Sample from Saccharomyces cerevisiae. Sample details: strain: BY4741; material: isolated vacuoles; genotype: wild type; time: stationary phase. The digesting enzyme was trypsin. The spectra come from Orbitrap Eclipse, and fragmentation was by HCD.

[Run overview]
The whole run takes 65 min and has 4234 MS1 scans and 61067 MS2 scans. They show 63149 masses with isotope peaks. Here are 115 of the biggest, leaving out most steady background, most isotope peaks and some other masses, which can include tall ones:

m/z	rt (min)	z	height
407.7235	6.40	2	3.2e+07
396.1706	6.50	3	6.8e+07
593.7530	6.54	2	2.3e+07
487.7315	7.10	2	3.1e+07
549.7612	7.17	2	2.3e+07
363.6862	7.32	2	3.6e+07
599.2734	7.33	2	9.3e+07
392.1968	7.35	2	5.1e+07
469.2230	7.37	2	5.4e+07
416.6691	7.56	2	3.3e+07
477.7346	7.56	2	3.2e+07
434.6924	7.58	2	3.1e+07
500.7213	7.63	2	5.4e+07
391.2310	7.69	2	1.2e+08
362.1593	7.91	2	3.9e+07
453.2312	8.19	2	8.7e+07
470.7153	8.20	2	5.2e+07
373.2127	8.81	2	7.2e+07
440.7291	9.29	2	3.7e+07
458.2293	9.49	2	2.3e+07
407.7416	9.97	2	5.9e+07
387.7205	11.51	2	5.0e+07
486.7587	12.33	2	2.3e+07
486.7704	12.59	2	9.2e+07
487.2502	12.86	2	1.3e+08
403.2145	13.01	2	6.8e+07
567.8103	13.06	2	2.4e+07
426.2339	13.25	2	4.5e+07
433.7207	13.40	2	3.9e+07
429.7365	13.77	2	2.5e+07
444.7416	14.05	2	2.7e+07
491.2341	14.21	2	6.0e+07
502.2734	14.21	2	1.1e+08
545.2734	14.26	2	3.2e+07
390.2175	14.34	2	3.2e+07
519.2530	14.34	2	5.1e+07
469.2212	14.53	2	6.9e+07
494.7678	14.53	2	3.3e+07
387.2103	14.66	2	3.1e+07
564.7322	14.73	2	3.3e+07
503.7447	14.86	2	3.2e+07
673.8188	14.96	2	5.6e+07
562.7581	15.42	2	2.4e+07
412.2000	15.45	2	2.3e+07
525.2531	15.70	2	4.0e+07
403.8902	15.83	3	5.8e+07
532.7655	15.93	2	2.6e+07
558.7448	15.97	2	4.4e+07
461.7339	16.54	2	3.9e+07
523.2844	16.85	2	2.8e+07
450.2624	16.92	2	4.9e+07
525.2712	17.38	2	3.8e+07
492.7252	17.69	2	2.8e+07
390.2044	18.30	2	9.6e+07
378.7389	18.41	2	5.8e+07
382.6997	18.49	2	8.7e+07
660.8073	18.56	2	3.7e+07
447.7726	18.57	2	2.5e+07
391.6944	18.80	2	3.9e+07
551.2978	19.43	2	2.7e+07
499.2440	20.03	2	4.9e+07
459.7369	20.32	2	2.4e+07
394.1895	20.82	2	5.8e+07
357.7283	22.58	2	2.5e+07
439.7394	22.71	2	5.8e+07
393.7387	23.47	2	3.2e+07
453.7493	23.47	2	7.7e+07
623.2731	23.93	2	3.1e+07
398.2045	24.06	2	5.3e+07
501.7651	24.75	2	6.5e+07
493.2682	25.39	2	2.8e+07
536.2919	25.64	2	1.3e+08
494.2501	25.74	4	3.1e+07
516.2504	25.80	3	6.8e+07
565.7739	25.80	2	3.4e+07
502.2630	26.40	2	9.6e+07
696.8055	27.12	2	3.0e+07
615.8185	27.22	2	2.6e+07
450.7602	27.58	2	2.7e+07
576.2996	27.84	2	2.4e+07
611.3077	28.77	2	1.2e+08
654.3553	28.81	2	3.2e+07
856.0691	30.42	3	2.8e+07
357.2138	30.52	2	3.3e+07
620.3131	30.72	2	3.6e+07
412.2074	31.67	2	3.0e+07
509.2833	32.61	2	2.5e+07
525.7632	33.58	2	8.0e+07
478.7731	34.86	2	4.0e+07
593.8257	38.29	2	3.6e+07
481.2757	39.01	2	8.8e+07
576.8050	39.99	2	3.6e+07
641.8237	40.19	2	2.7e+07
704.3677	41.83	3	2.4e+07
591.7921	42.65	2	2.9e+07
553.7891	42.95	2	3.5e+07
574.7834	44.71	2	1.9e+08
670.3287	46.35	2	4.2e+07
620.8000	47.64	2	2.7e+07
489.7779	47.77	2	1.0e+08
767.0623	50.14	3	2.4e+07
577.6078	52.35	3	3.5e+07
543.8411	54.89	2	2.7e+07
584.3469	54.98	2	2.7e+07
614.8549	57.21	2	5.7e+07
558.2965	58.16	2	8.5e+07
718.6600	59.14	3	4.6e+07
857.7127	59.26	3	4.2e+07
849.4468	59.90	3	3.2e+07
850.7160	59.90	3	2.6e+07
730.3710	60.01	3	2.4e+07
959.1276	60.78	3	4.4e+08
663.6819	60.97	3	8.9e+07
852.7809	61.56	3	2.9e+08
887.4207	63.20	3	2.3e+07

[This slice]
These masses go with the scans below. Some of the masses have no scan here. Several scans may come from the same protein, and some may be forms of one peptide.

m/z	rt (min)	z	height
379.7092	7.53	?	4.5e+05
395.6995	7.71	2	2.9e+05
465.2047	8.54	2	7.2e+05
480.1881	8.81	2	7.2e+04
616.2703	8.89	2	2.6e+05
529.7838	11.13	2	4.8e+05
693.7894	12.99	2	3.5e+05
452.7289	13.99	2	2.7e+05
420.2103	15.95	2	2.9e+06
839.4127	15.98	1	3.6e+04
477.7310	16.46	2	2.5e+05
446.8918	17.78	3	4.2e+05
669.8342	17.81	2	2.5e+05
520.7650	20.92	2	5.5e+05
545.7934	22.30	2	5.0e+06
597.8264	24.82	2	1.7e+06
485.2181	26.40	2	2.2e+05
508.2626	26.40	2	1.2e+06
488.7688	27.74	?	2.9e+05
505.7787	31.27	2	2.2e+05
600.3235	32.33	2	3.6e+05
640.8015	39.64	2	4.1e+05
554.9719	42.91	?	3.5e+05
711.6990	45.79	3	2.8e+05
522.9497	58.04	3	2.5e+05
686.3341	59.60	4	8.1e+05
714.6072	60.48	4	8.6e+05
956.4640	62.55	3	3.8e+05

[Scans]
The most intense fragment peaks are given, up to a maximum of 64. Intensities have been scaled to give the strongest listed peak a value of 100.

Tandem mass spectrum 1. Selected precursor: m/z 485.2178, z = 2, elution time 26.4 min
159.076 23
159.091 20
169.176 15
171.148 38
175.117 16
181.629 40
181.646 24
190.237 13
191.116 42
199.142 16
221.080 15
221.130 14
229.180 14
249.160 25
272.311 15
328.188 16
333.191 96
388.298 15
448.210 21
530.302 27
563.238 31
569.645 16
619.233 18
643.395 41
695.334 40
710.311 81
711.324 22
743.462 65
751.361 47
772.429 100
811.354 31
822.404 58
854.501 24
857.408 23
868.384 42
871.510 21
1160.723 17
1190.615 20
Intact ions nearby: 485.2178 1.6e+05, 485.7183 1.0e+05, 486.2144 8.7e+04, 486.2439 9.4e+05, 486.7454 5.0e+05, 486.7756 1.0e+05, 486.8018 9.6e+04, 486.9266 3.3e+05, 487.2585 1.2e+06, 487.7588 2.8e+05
Ranking:
1. TGTFDDWK | 99%
Peaks accounted for:
y2 +WK	333.191
y3 +D	448.210
y4 +D	563.238
y5 +F	710.311
y6 +T	811.354
y7 +G	868.384
b2 +TG	159.076
b6-H2O	619.233
W immonium	159.091

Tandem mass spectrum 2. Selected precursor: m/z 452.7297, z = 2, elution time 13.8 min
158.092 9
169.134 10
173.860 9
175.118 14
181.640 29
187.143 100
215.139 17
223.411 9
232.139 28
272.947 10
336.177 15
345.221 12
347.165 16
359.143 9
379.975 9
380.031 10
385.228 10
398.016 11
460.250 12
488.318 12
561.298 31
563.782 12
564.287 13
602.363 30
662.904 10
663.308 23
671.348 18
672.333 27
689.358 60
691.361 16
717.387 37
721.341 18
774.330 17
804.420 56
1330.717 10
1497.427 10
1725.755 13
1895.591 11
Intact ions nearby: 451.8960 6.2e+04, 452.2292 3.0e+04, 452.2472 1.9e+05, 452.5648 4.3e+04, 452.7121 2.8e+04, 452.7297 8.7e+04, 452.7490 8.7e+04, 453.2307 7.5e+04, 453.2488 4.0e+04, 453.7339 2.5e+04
Ranking: not identified

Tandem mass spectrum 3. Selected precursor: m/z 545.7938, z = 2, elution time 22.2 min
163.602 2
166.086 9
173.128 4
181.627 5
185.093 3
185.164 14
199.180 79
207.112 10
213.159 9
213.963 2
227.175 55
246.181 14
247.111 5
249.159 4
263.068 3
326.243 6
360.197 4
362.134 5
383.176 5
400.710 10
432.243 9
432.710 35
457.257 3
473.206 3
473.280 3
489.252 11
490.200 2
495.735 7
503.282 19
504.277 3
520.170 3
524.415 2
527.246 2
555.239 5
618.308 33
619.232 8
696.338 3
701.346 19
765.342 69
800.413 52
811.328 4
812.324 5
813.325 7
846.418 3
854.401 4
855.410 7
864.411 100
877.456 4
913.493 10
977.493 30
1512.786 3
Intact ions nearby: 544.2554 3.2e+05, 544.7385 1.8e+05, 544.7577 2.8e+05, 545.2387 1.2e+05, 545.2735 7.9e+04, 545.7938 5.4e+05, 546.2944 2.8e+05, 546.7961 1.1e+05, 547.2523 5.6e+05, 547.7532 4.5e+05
Ranking:
1. ILVM(ox)DAGEVK | 75%
2. IIVM(ox)DAGEVK | 20%
Peaks accounted for under the best match:
y2 +VK	246.181
y4 +GE	432.243
y5 +A	503.282
y6 +D	618.308
y7 +M(ox)	765.342
y7^2	383.176
y8 +V	864.411
y8^2	432.710
y9 +L	977.493
y9^2	489.252
b2 +IL	227.175
b3 +V	326.243
b4 +M(ox)	473.280
y7-CH4SO	701.346
y8-CH4SO	800.413
y8-CH4SO^2	400.710
y9-CH4SO	913.493
a2	199.180
int(LV-CO)	185.164
int(LV)	213.159
int(VM(ox))	247.111
int(M(ox)D)	263.068
int(LVM(ox))	360.197
int(VM(ox)D)	362.134

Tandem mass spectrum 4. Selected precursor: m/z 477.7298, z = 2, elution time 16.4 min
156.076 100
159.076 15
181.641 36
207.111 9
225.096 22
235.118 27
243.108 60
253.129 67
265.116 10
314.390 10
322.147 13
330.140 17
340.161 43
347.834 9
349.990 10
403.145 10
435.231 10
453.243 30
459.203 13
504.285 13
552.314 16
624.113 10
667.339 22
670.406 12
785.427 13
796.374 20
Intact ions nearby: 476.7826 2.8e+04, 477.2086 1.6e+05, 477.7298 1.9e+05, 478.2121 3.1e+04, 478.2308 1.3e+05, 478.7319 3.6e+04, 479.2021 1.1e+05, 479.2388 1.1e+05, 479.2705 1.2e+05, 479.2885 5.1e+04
Ranking:
1. GTEDVISPH | 99%
Peaks accounted for:
y1 +H	156.076
y2 +P	253.129
y3 +S	340.161
y4 +I	453.243
y5 +V	552.314
y6 +D	667.339
y7 +E	796.374
b2 +GT	159.076
b4 +ED	403.145
y2-H2O	235.118
y3-H2O	322.147
y4-H2O	435.231

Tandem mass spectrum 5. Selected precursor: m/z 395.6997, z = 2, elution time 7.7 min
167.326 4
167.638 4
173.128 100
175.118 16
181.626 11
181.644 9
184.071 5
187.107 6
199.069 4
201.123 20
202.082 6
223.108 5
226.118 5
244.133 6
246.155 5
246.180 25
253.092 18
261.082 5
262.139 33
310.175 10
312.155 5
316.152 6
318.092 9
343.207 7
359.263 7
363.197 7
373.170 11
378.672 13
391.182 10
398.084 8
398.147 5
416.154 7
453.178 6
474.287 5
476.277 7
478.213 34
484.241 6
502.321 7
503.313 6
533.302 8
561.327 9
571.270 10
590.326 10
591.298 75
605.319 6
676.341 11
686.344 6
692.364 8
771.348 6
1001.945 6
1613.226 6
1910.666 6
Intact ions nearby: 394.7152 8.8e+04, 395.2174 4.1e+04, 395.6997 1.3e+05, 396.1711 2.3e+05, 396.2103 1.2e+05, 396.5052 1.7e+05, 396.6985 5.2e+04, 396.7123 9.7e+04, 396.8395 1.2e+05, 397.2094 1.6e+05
Ranking:
1. NDSDLVK | 90%
Peaks accounted for:
y2 +VK	246.180
y3 +L	359.263
y4 +D	474.287
y5 +S	561.327
y6 +D	676.341
a2	202.082
Apparently also in the isolation window: YDHEASSSYK (3+, m/z 396.17): y2 310.175, b3 416.154, y4 484.241, y5 571.270, y7 771.348

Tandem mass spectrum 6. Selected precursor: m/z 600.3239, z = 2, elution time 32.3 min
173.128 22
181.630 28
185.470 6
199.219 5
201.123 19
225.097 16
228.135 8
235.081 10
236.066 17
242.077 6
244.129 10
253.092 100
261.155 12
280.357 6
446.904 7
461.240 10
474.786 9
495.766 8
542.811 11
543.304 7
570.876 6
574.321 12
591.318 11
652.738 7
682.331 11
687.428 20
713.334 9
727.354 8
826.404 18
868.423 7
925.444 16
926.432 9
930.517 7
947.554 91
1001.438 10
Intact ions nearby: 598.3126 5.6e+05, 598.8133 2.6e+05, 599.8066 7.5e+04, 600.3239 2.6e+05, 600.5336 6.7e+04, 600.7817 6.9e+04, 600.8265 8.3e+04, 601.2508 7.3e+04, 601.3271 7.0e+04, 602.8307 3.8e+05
Ranking:
1. DHPYSLLLNK | 99%
Peaks accounted for:
y2 +NK	261.155
y6	687.428
y8 +PY	947.554
y9^2 +H	542.811
b2 +DH	253.092
b6	713.334
b7 +L	826.404
y2-NH3	244.129
y8-NH3	930.517
b2-H2O	235.081
b8-H2O^2	461.240
a2	225.097
prec-H2O^2	591.318
int(SL-CO)	173.128
int(SL)	201.123
int(LN)	228.135
int(PYSLL)	574.321

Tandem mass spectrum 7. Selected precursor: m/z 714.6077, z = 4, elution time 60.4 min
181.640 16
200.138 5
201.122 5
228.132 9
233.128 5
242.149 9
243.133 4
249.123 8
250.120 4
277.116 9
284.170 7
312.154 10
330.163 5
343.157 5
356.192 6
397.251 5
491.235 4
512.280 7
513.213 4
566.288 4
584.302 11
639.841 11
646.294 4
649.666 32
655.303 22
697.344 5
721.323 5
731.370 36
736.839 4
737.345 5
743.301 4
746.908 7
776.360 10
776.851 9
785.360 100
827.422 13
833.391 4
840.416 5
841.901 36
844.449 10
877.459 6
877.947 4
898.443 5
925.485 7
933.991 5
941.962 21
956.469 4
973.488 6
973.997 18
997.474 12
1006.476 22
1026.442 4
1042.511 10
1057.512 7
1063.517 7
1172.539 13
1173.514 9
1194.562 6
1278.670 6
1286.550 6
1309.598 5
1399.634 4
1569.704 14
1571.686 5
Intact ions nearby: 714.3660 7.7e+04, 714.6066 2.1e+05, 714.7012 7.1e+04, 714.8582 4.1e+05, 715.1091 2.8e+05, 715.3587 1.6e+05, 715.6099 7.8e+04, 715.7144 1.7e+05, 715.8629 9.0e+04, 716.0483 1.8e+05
Ranking:
1. LQNLDFIESIIPYHDTELSDDLHK | 99%
Peaks accounted for:
y2 +HK	284.170
y3 +L	397.251
y4 +D	512.280
y7 +LSD	827.422
y8 +E	956.469
y9 +T	1057.512
y10 +D	1172.539
y11 +H	1309.598
y11^2	655.303
y12^2 +Y	736.839
y13 +P	1569.704
y13^2	785.360
y14^2 +I	841.901
y15^2 +I	898.443
y16^2 +S	941.962
y17^2 +E	1006.476
b2 +LQ	242.149
b3 +N	356.192
b5 +LD	584.302
b6 +F	731.370
b7 +I	844.449
b8 +E	973.488
y11-H2O^2	646.294
y13-H2O^2	776.360
y13-NH3^2	776.851
y14-NH3^2	833.391
y17-H2O^2	997.474
b5-H2O	566.288
b9-H2O	1042.511
int(NL-CO)	200.138
int(SI)	201.122
int(NL)	228.132
int(IE)	243.133
int(IES-H2O)	312.154
int(IES)	330.163
int(NLD)	343.157
int(PYHDTE)	743.301
y12^2 isotope	737.345

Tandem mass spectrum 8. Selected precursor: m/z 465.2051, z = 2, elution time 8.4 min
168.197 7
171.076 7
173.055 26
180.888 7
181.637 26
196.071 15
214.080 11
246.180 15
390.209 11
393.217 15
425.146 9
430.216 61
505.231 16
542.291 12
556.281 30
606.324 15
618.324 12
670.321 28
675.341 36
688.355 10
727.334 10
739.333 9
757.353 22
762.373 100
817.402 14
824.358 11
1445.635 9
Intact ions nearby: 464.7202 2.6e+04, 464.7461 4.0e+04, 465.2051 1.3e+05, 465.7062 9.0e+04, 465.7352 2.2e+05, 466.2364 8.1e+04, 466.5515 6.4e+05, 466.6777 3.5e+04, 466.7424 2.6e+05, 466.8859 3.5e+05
Ranking:
1. DGSNYM(ox)VK | 99%
Peaks accounted for:
y2 +VK	246.180
y3 +M(ox)	393.217
y4 +Y	556.281
y5 +N	670.321
y6 +S	757.353
b2 +DG	173.055
y5-CH4SO	606.324
y6-H2O	739.333
int(NYM(ox))	425.146

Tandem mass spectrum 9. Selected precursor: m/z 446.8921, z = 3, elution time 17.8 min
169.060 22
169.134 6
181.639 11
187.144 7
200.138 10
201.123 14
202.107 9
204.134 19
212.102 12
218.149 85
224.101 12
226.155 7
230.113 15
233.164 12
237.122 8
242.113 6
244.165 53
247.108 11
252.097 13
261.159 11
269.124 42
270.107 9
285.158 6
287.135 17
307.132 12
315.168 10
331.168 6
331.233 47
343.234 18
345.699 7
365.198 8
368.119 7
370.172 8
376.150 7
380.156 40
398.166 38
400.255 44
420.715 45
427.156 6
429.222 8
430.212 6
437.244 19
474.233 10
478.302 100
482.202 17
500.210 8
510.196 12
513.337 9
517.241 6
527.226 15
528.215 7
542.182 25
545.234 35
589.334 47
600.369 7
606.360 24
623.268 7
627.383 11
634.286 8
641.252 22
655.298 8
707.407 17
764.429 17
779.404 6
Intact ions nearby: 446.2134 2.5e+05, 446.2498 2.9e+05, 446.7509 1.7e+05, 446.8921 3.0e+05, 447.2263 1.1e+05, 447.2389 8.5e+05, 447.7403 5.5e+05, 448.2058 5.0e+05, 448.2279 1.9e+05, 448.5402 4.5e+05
Ranking:
1. SSHDDVANGIVPK | 90%
Peaks accounted for:
y2 +PK	244.165
y3 +V	343.234
y5 +GI	513.337
y6 +N	627.383
b4	427.156
b5 +D	542.182
b6 +V	641.252
y2-H2O	226.155
Apparently also in the isolation window: EGTQFLAK (2+, m/z 447.24): y2 218.149, y3 331.233, y4 478.302, y5 606.360, y6 707.407, y7 764.429

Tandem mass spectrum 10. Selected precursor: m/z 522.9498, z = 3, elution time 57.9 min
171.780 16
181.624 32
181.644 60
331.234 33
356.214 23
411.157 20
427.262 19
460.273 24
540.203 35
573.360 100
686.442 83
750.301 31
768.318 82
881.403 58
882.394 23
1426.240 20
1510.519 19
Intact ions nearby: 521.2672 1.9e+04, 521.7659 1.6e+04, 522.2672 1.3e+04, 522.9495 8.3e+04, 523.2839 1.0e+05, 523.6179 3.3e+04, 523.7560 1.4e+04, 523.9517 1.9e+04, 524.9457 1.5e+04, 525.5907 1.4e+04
Ranking:
1. EHSGELDILIELAK | 99%
Peaks accounted for:
y3 +LAK	331.234
y4 +E	460.273
y5 +I	573.360
y6 +L	686.442
b4	411.157
b5 +E	540.203
b7 +LD	768.318
b8 +I	881.403
b7-H2O	750.301

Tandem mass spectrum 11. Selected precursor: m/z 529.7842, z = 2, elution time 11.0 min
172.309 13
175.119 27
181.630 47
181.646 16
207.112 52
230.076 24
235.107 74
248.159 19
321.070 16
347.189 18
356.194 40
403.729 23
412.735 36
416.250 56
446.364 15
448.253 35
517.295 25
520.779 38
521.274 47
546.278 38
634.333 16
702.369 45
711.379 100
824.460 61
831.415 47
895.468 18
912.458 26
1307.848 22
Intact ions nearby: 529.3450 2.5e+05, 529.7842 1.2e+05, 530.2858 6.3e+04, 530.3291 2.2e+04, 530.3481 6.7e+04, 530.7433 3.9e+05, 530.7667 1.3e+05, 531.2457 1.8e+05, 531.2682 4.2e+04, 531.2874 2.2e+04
Ranking:
1. YAIGHTPATK | 99%
Peaks accounted for:
y2 +TK	248.159
y4 +PA	416.250
y5 +T	517.295
y7 +GH	711.379
y7^2	356.194
y8 +I	824.460
y8^2	412.735
y9^2 +A	448.253
b2 +YA	235.107
b9	912.458
y7-H2O^2	347.189
y8-H2O^2	403.729
a2	207.112
prec-H2O^2	520.779
prec-NH3^2	521.274

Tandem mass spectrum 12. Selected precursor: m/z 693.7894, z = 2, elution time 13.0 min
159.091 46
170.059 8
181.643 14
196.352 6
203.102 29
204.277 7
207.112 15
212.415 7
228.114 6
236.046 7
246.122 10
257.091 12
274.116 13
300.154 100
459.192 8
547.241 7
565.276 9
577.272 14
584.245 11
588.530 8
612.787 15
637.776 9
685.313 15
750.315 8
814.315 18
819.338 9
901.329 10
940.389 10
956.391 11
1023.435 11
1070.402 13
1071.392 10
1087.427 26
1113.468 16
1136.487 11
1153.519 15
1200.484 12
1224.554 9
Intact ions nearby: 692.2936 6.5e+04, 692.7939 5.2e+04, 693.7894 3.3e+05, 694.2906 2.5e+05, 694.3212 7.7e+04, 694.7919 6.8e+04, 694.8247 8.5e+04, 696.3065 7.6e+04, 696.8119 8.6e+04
Ranking:
1. WSGENTQHM(ox)PPS | 99%
Peaks accounted for:
y2 +PS	203.102
y3 +P	300.154
y5 +HM(ox)	584.245
y10	1113.468
y11 +S	1200.484
b2 +WS	274.116
b8	940.389
b9 +M(ox)	1087.427
y11-CH4SO	1136.487
b9-NH3	1070.402
a2	246.122
W immonium	159.091

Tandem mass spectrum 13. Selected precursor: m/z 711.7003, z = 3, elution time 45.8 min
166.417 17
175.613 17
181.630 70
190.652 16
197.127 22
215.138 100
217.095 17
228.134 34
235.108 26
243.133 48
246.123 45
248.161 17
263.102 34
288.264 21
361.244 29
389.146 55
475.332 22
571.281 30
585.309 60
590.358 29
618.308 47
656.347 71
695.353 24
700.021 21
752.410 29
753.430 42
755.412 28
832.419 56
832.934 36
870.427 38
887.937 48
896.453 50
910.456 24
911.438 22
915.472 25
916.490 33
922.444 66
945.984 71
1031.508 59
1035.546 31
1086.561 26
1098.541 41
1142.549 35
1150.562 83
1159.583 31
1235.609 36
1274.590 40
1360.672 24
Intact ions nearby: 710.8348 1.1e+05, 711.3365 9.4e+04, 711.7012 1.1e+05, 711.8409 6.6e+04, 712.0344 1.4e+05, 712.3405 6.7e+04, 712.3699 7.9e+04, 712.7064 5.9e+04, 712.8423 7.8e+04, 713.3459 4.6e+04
Ranking:
1. EIVQDVTLHDLDVANARPQ | 99%
Peaks accounted for:
y5	585.309
y6 +A	656.347
y7 +V	755.412
y10 +DLD	1098.541
y11 +H	1235.609
y11^2	618.308
y15^2	832.419
y16^2 +Q	896.453
y17^2 +V	945.984
b2 +EI	243.133
b9	1035.546
b10 +D	1150.562
y16-NH3^2	887.937
b12-H2O	1360.672
a2	215.138
int(VQ)	228.134

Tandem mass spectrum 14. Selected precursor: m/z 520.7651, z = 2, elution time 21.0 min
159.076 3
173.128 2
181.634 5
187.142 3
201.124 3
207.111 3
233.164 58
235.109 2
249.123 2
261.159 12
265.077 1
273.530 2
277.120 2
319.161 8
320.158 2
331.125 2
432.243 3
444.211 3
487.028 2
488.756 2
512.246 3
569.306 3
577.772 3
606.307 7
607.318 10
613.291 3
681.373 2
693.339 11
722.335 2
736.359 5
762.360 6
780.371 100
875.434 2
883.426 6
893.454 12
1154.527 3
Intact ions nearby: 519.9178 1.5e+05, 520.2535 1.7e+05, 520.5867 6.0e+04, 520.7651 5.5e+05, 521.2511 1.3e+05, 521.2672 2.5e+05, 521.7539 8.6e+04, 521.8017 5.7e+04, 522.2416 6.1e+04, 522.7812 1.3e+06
Ranking:
1. FLSSSSIGDK | 99%
Peaks accounted for:
y3 +GDK	319.161
y4 +I	432.243
y6 +SS	606.307
y7 +S	693.339
y8 +S	780.371
y9 +L	893.454
b2 +FL	261.159
y8-H2O	762.360
a2	233.164
prec-NH3^2	512.246
int(LS-CO)	173.128
int(LS)	201.124

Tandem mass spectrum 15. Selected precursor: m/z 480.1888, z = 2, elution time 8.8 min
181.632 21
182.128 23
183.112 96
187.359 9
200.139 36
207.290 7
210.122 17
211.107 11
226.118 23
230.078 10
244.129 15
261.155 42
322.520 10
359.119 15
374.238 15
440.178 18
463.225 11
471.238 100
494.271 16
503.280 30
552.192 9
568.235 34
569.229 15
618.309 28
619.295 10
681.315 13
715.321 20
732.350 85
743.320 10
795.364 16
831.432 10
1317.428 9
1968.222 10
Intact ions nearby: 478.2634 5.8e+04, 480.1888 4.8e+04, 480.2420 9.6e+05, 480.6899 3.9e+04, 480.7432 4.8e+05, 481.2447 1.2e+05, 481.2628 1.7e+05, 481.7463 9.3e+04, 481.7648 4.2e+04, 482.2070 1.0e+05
Ranking: none found

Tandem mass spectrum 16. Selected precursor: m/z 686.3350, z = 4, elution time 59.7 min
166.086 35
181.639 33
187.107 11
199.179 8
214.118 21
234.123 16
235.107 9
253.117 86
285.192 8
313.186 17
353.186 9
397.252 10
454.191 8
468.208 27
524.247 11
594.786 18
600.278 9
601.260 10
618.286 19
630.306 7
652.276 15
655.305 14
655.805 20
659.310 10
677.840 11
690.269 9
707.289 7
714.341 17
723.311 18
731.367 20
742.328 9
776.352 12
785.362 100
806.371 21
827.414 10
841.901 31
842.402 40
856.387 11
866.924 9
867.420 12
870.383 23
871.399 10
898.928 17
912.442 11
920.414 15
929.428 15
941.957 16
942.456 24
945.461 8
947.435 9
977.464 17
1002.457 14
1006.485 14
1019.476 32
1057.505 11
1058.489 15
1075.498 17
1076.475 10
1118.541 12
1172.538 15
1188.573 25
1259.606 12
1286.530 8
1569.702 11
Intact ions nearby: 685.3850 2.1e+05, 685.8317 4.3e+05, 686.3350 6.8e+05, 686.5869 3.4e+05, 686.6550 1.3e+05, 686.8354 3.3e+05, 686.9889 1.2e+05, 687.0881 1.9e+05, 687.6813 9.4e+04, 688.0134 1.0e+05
Relative to scan 7, this peptide measures about 113.09 Da lighter. Shared peaks include scan 7's y9, y10, y11^2, y13, y13^2, y14^2, y16^2 and y17^2. Shifted by that mass: scan 7's b6 to 618.286 (b5 here), b7 to 731.367 (b6 here).
Ranking:
1. QNLDFIESIIPYHDTELSDDLHK | 99%
Peaks accounted for:
y3 +LHK	397.252
y6 +SDD	714.341
y7 +L	827.414
y9 +TE	1057.505
y10 +D	1172.538
y11^2 +H	655.305
y13 +PY	1569.702
y13^2	785.362
y14^2 +I	841.901
y16^2 +SI	941.957
y17^2 +E	1006.485
b5	618.286
b6 +I	731.367
b8 +ES	947.435
b18^2	1058.489
y13-H2O^2	776.352
b4-NH3	454.191
b5-H2O	600.278
b5-NH3	601.260
b7-H2O	842.402
b8-H2O	929.428
y11^2 isotope	655.805
y16^2 isotope	942.456

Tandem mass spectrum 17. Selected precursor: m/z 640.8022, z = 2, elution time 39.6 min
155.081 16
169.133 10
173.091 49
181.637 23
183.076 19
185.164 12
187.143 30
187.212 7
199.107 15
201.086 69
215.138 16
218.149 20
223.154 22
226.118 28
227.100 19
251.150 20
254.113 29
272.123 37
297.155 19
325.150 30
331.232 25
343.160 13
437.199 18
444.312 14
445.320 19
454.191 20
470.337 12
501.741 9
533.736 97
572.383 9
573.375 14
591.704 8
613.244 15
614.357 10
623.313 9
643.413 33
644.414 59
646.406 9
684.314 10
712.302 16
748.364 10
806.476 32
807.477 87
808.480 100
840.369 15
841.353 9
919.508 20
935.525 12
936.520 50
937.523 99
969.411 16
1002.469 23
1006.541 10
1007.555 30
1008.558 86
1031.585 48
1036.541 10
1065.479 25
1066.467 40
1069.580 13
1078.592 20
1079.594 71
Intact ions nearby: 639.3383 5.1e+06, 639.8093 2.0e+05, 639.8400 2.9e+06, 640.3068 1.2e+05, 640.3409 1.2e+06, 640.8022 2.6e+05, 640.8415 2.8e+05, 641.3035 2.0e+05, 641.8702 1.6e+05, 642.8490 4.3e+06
Ranking: unidentified

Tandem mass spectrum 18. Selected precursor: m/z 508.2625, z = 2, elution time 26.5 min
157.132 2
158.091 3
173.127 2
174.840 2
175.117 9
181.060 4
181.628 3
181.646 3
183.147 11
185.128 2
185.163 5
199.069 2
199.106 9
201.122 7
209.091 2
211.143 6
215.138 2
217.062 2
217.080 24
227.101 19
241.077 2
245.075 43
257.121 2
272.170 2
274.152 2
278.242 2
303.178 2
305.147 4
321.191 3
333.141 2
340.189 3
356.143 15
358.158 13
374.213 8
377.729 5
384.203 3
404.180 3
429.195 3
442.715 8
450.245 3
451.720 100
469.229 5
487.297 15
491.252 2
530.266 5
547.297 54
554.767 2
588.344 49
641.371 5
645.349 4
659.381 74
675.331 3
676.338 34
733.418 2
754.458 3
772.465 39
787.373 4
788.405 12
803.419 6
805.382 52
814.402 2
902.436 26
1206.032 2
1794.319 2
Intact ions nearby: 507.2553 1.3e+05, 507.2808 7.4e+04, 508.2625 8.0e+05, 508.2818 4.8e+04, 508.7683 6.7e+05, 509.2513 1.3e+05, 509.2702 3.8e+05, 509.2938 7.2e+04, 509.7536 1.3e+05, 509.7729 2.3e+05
Ranking:
1. LPEEPFQR | 99%
Peaks accounted for:
y1 +R	175.117
y2 +Q	303.178
y3 +F	450.245
y4 +P	547.297
y4^2	274.152
y5 +E	676.338
y6 +E	805.382
y7 +P	902.436
y7^2	451.720
b2 +LP	211.143
b3 +E	340.189
b4 +E	469.229
y1-NH3	158.091
y4-NH3	530.266
y6-H2O	787.373
y7-H2O^2	442.715
a2	183.147
int(PE-CO)	199.106
int(PE-H2O)	209.091
int(PE)	227.101
int(PEE)	356.143

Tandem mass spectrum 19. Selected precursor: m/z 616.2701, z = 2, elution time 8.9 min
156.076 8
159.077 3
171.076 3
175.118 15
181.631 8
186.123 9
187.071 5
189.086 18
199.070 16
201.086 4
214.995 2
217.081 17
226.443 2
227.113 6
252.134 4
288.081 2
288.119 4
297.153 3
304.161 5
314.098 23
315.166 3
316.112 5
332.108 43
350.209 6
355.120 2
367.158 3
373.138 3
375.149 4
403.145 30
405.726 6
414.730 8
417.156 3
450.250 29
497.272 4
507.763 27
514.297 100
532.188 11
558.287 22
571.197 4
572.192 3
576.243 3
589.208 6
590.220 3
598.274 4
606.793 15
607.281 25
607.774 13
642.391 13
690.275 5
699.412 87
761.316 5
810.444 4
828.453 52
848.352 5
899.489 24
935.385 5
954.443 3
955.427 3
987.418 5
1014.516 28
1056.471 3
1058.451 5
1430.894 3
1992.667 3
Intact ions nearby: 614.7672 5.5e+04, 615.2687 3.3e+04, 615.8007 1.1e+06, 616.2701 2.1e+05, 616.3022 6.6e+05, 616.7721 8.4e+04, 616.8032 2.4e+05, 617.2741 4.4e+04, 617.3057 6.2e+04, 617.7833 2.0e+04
Ranking:
1. QPASSANGYEAH | 90%
Peaks accounted for:
y1 +H	156.076
y2 +A	227.113
y5 +GYE	576.243
y6 +N	690.275
y7 +A	761.316
y8 +S	848.352
y9 +S	935.385
b3 +QPA	297.153
b4-NH3	367.158
b10-H2O	987.418
b11-H2O	1058.451

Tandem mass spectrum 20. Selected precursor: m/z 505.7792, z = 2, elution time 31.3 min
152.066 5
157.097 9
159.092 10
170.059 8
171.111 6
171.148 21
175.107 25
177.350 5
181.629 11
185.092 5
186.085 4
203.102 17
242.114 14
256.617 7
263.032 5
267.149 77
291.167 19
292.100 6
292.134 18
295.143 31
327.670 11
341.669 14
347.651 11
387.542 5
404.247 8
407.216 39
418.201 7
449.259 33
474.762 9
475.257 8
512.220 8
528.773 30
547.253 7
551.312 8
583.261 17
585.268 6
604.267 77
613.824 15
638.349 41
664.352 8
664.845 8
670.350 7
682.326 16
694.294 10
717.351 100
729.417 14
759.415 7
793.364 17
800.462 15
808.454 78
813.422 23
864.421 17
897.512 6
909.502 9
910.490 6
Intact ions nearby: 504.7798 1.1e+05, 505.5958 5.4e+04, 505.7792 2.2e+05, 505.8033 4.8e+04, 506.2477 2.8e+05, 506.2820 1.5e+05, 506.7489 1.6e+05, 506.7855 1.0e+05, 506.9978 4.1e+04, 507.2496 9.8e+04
Ranking:
1. TTGISFISGK | 99%
Peaks accounted for:
y3 +SGK	291.167
y4 +I	404.247
y5 +F	551.312
y6 +S	638.349
y8 +GI	808.454
y9 +T	909.502
b2 +TT	203.102
b2-H2O	185.092
b3-H2O	242.114
a2	175.107

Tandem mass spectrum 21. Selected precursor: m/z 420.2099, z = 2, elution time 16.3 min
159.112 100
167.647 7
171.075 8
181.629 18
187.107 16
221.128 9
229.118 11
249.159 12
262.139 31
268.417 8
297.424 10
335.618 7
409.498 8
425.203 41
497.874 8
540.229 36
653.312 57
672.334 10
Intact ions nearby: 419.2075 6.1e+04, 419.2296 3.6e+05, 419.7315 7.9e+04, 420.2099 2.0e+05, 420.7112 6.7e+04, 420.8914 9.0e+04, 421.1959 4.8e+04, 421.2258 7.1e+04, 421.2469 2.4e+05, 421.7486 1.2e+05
Ranking:
1. SVIDYDK | 99%
Peaks accounted for:
y2 +DK	262.139
y3 +Y	425.203
y4 +D	540.229
y5 +I	653.312
b2 +SV	187.107
a2	159.112
int(ID)	229.118

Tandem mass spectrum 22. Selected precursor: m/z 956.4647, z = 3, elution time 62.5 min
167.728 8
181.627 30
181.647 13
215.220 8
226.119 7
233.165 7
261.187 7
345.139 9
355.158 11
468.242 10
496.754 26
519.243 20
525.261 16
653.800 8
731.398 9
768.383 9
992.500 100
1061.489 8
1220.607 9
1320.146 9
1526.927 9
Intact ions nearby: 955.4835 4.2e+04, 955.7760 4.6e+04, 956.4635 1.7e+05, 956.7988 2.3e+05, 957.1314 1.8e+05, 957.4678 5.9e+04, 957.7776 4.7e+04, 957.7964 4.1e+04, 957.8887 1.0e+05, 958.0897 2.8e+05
Ranking:
1. LFEELVDNTIEDTQDIPQEIAYSGK | 60%
2. something unlisted | 40%
Peaks accounted for:
y5	525.261
y9	992.500
y9^2	496.754
y11 +DI	1220.607
b4	519.243
b6 +LV	731.398
a2	233.165
int(PQ)	226.119
int(DTQ)	345.139
int(PQE)	355.158
int(IPQE)	468.242

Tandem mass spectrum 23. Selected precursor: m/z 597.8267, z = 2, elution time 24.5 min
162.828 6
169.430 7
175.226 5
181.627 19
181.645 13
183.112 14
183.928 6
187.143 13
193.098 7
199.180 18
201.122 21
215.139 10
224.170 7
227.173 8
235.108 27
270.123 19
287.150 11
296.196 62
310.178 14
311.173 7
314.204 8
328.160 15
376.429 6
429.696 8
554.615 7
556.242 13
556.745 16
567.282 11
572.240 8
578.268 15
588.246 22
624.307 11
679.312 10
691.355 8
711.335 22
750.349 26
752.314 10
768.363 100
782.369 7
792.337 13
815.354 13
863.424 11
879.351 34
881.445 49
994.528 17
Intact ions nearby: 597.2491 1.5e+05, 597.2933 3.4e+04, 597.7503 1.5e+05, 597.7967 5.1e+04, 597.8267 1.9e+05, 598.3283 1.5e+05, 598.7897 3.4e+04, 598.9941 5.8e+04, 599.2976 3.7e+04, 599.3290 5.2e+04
Ranking:
1. VTIIGSGPAAHTA | 99%
Peaks accounted for:
y3 +HTA	328.160
y6 +PAA	567.282
y7 +G	624.307
y8 +S	711.335
y9 +G	768.363
y10 +I	881.445
y11 +I	994.528
b2 +VT	201.122
b3 +I	314.204
y9-H2O	750.349
y10-H2O	863.424
b2-H2O	183.112
b3-H2O	296.196
int(TI-CO)	187.143
int(II-CO)	199.180
int(TI)	215.139
int(II)	227.173

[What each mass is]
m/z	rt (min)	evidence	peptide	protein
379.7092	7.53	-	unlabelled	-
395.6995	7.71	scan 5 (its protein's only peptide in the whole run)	NDSDLVK	LAC1 (rests on one peptide)
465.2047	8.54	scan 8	DGSNYM(ox)VK	RMD1
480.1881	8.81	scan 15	unlabelled	-
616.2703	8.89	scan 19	QPASSANGYEAH	IST2
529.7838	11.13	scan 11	YAIGHTPATK	TRR1
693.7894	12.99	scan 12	WSGENTQHM(ox)PPS	YBR287W
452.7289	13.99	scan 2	unlabelled	-
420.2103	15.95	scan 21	SVIDYDK	YBT1 (or a close relative)
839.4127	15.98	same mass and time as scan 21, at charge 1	SVIDYDK	YBT1 (or a close relative)
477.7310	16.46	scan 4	GTEDVISPH	RVB1
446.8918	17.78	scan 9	SSHDDVANGIVPK	IST2
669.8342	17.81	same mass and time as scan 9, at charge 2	SSHDDVANGIVPK	IST2
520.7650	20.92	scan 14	FLSSSSIGDK	YBR287W
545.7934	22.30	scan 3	ILVM(ox)DAGEVK (I or L uncertain)	YBT1 (or a close relative)
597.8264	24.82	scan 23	VTIIGSGPAAHTA	TRR1 (or a close relative)
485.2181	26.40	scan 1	TGTFDDWK	MDG1
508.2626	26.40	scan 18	LPEEPFQR	RMD1
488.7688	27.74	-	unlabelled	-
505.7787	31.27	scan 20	TTGISFISGK	YBR287W
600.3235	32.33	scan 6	DHPYSLLLNK	YBT1
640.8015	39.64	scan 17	unlabelled	-
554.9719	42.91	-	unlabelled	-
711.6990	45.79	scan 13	EIVQDVTLHDLDVANARPQ	RVB1
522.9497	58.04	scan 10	EHSGELDILIELAK	YBT1
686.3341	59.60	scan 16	QNLDFIESIIPYHDTELSDDLHK	IST2
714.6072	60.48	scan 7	LQNLDFIESIIPYHDTELSDDLHK	IST2
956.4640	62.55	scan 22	LFEELVDNTIEDTQDIPQEIAYSGK (uncertain)	RMD1, if the peptide is right

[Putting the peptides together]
- Scans 3, 6, 10 and 21: 4 peptides of ATP-dependent bile acid permease (YBT1, P32386). These scans cover residues 1599-1615, 1618-1627 and 1636-1649 of its 1661 residues. 2 of the peptides could also come from a close relative.
- Scans 4 and 13: 2 peptides of RuvB-like protein 1 (RVB1, Q03940). These scans cover residues 242-260 and 349-357 of its 463 residues.
- Scans 7, 9, 16 and 19: 4 peptides of Increased sodium tolerance protein 2 (IST2, P38250). These scans cover residues 67-90, 590-602 and 651-662 of its 946 residues.
- Scans 8 and 18: 2 peptides of Sporulation protein RMD1 (RMD1, Q03441). These scans cover residues 80-87 and 269-276 of its 430 residues. Scan 22 may belong here too.
- Scans 11 and 23: 2 peptides of Thioredoxin reductase 1 (TRR1, P29509). These scans cover residues 6-18 and 246-255 of its 319 residues. 1 of the peptides could also come from a close relative.
- Scans 12, 14 and 20: 3 peptides of Uncharacterized transporter YBR287W (YBR287W, P38355). These scans cover residues 84-93, 179-190 and 229-238 of its 427 residues.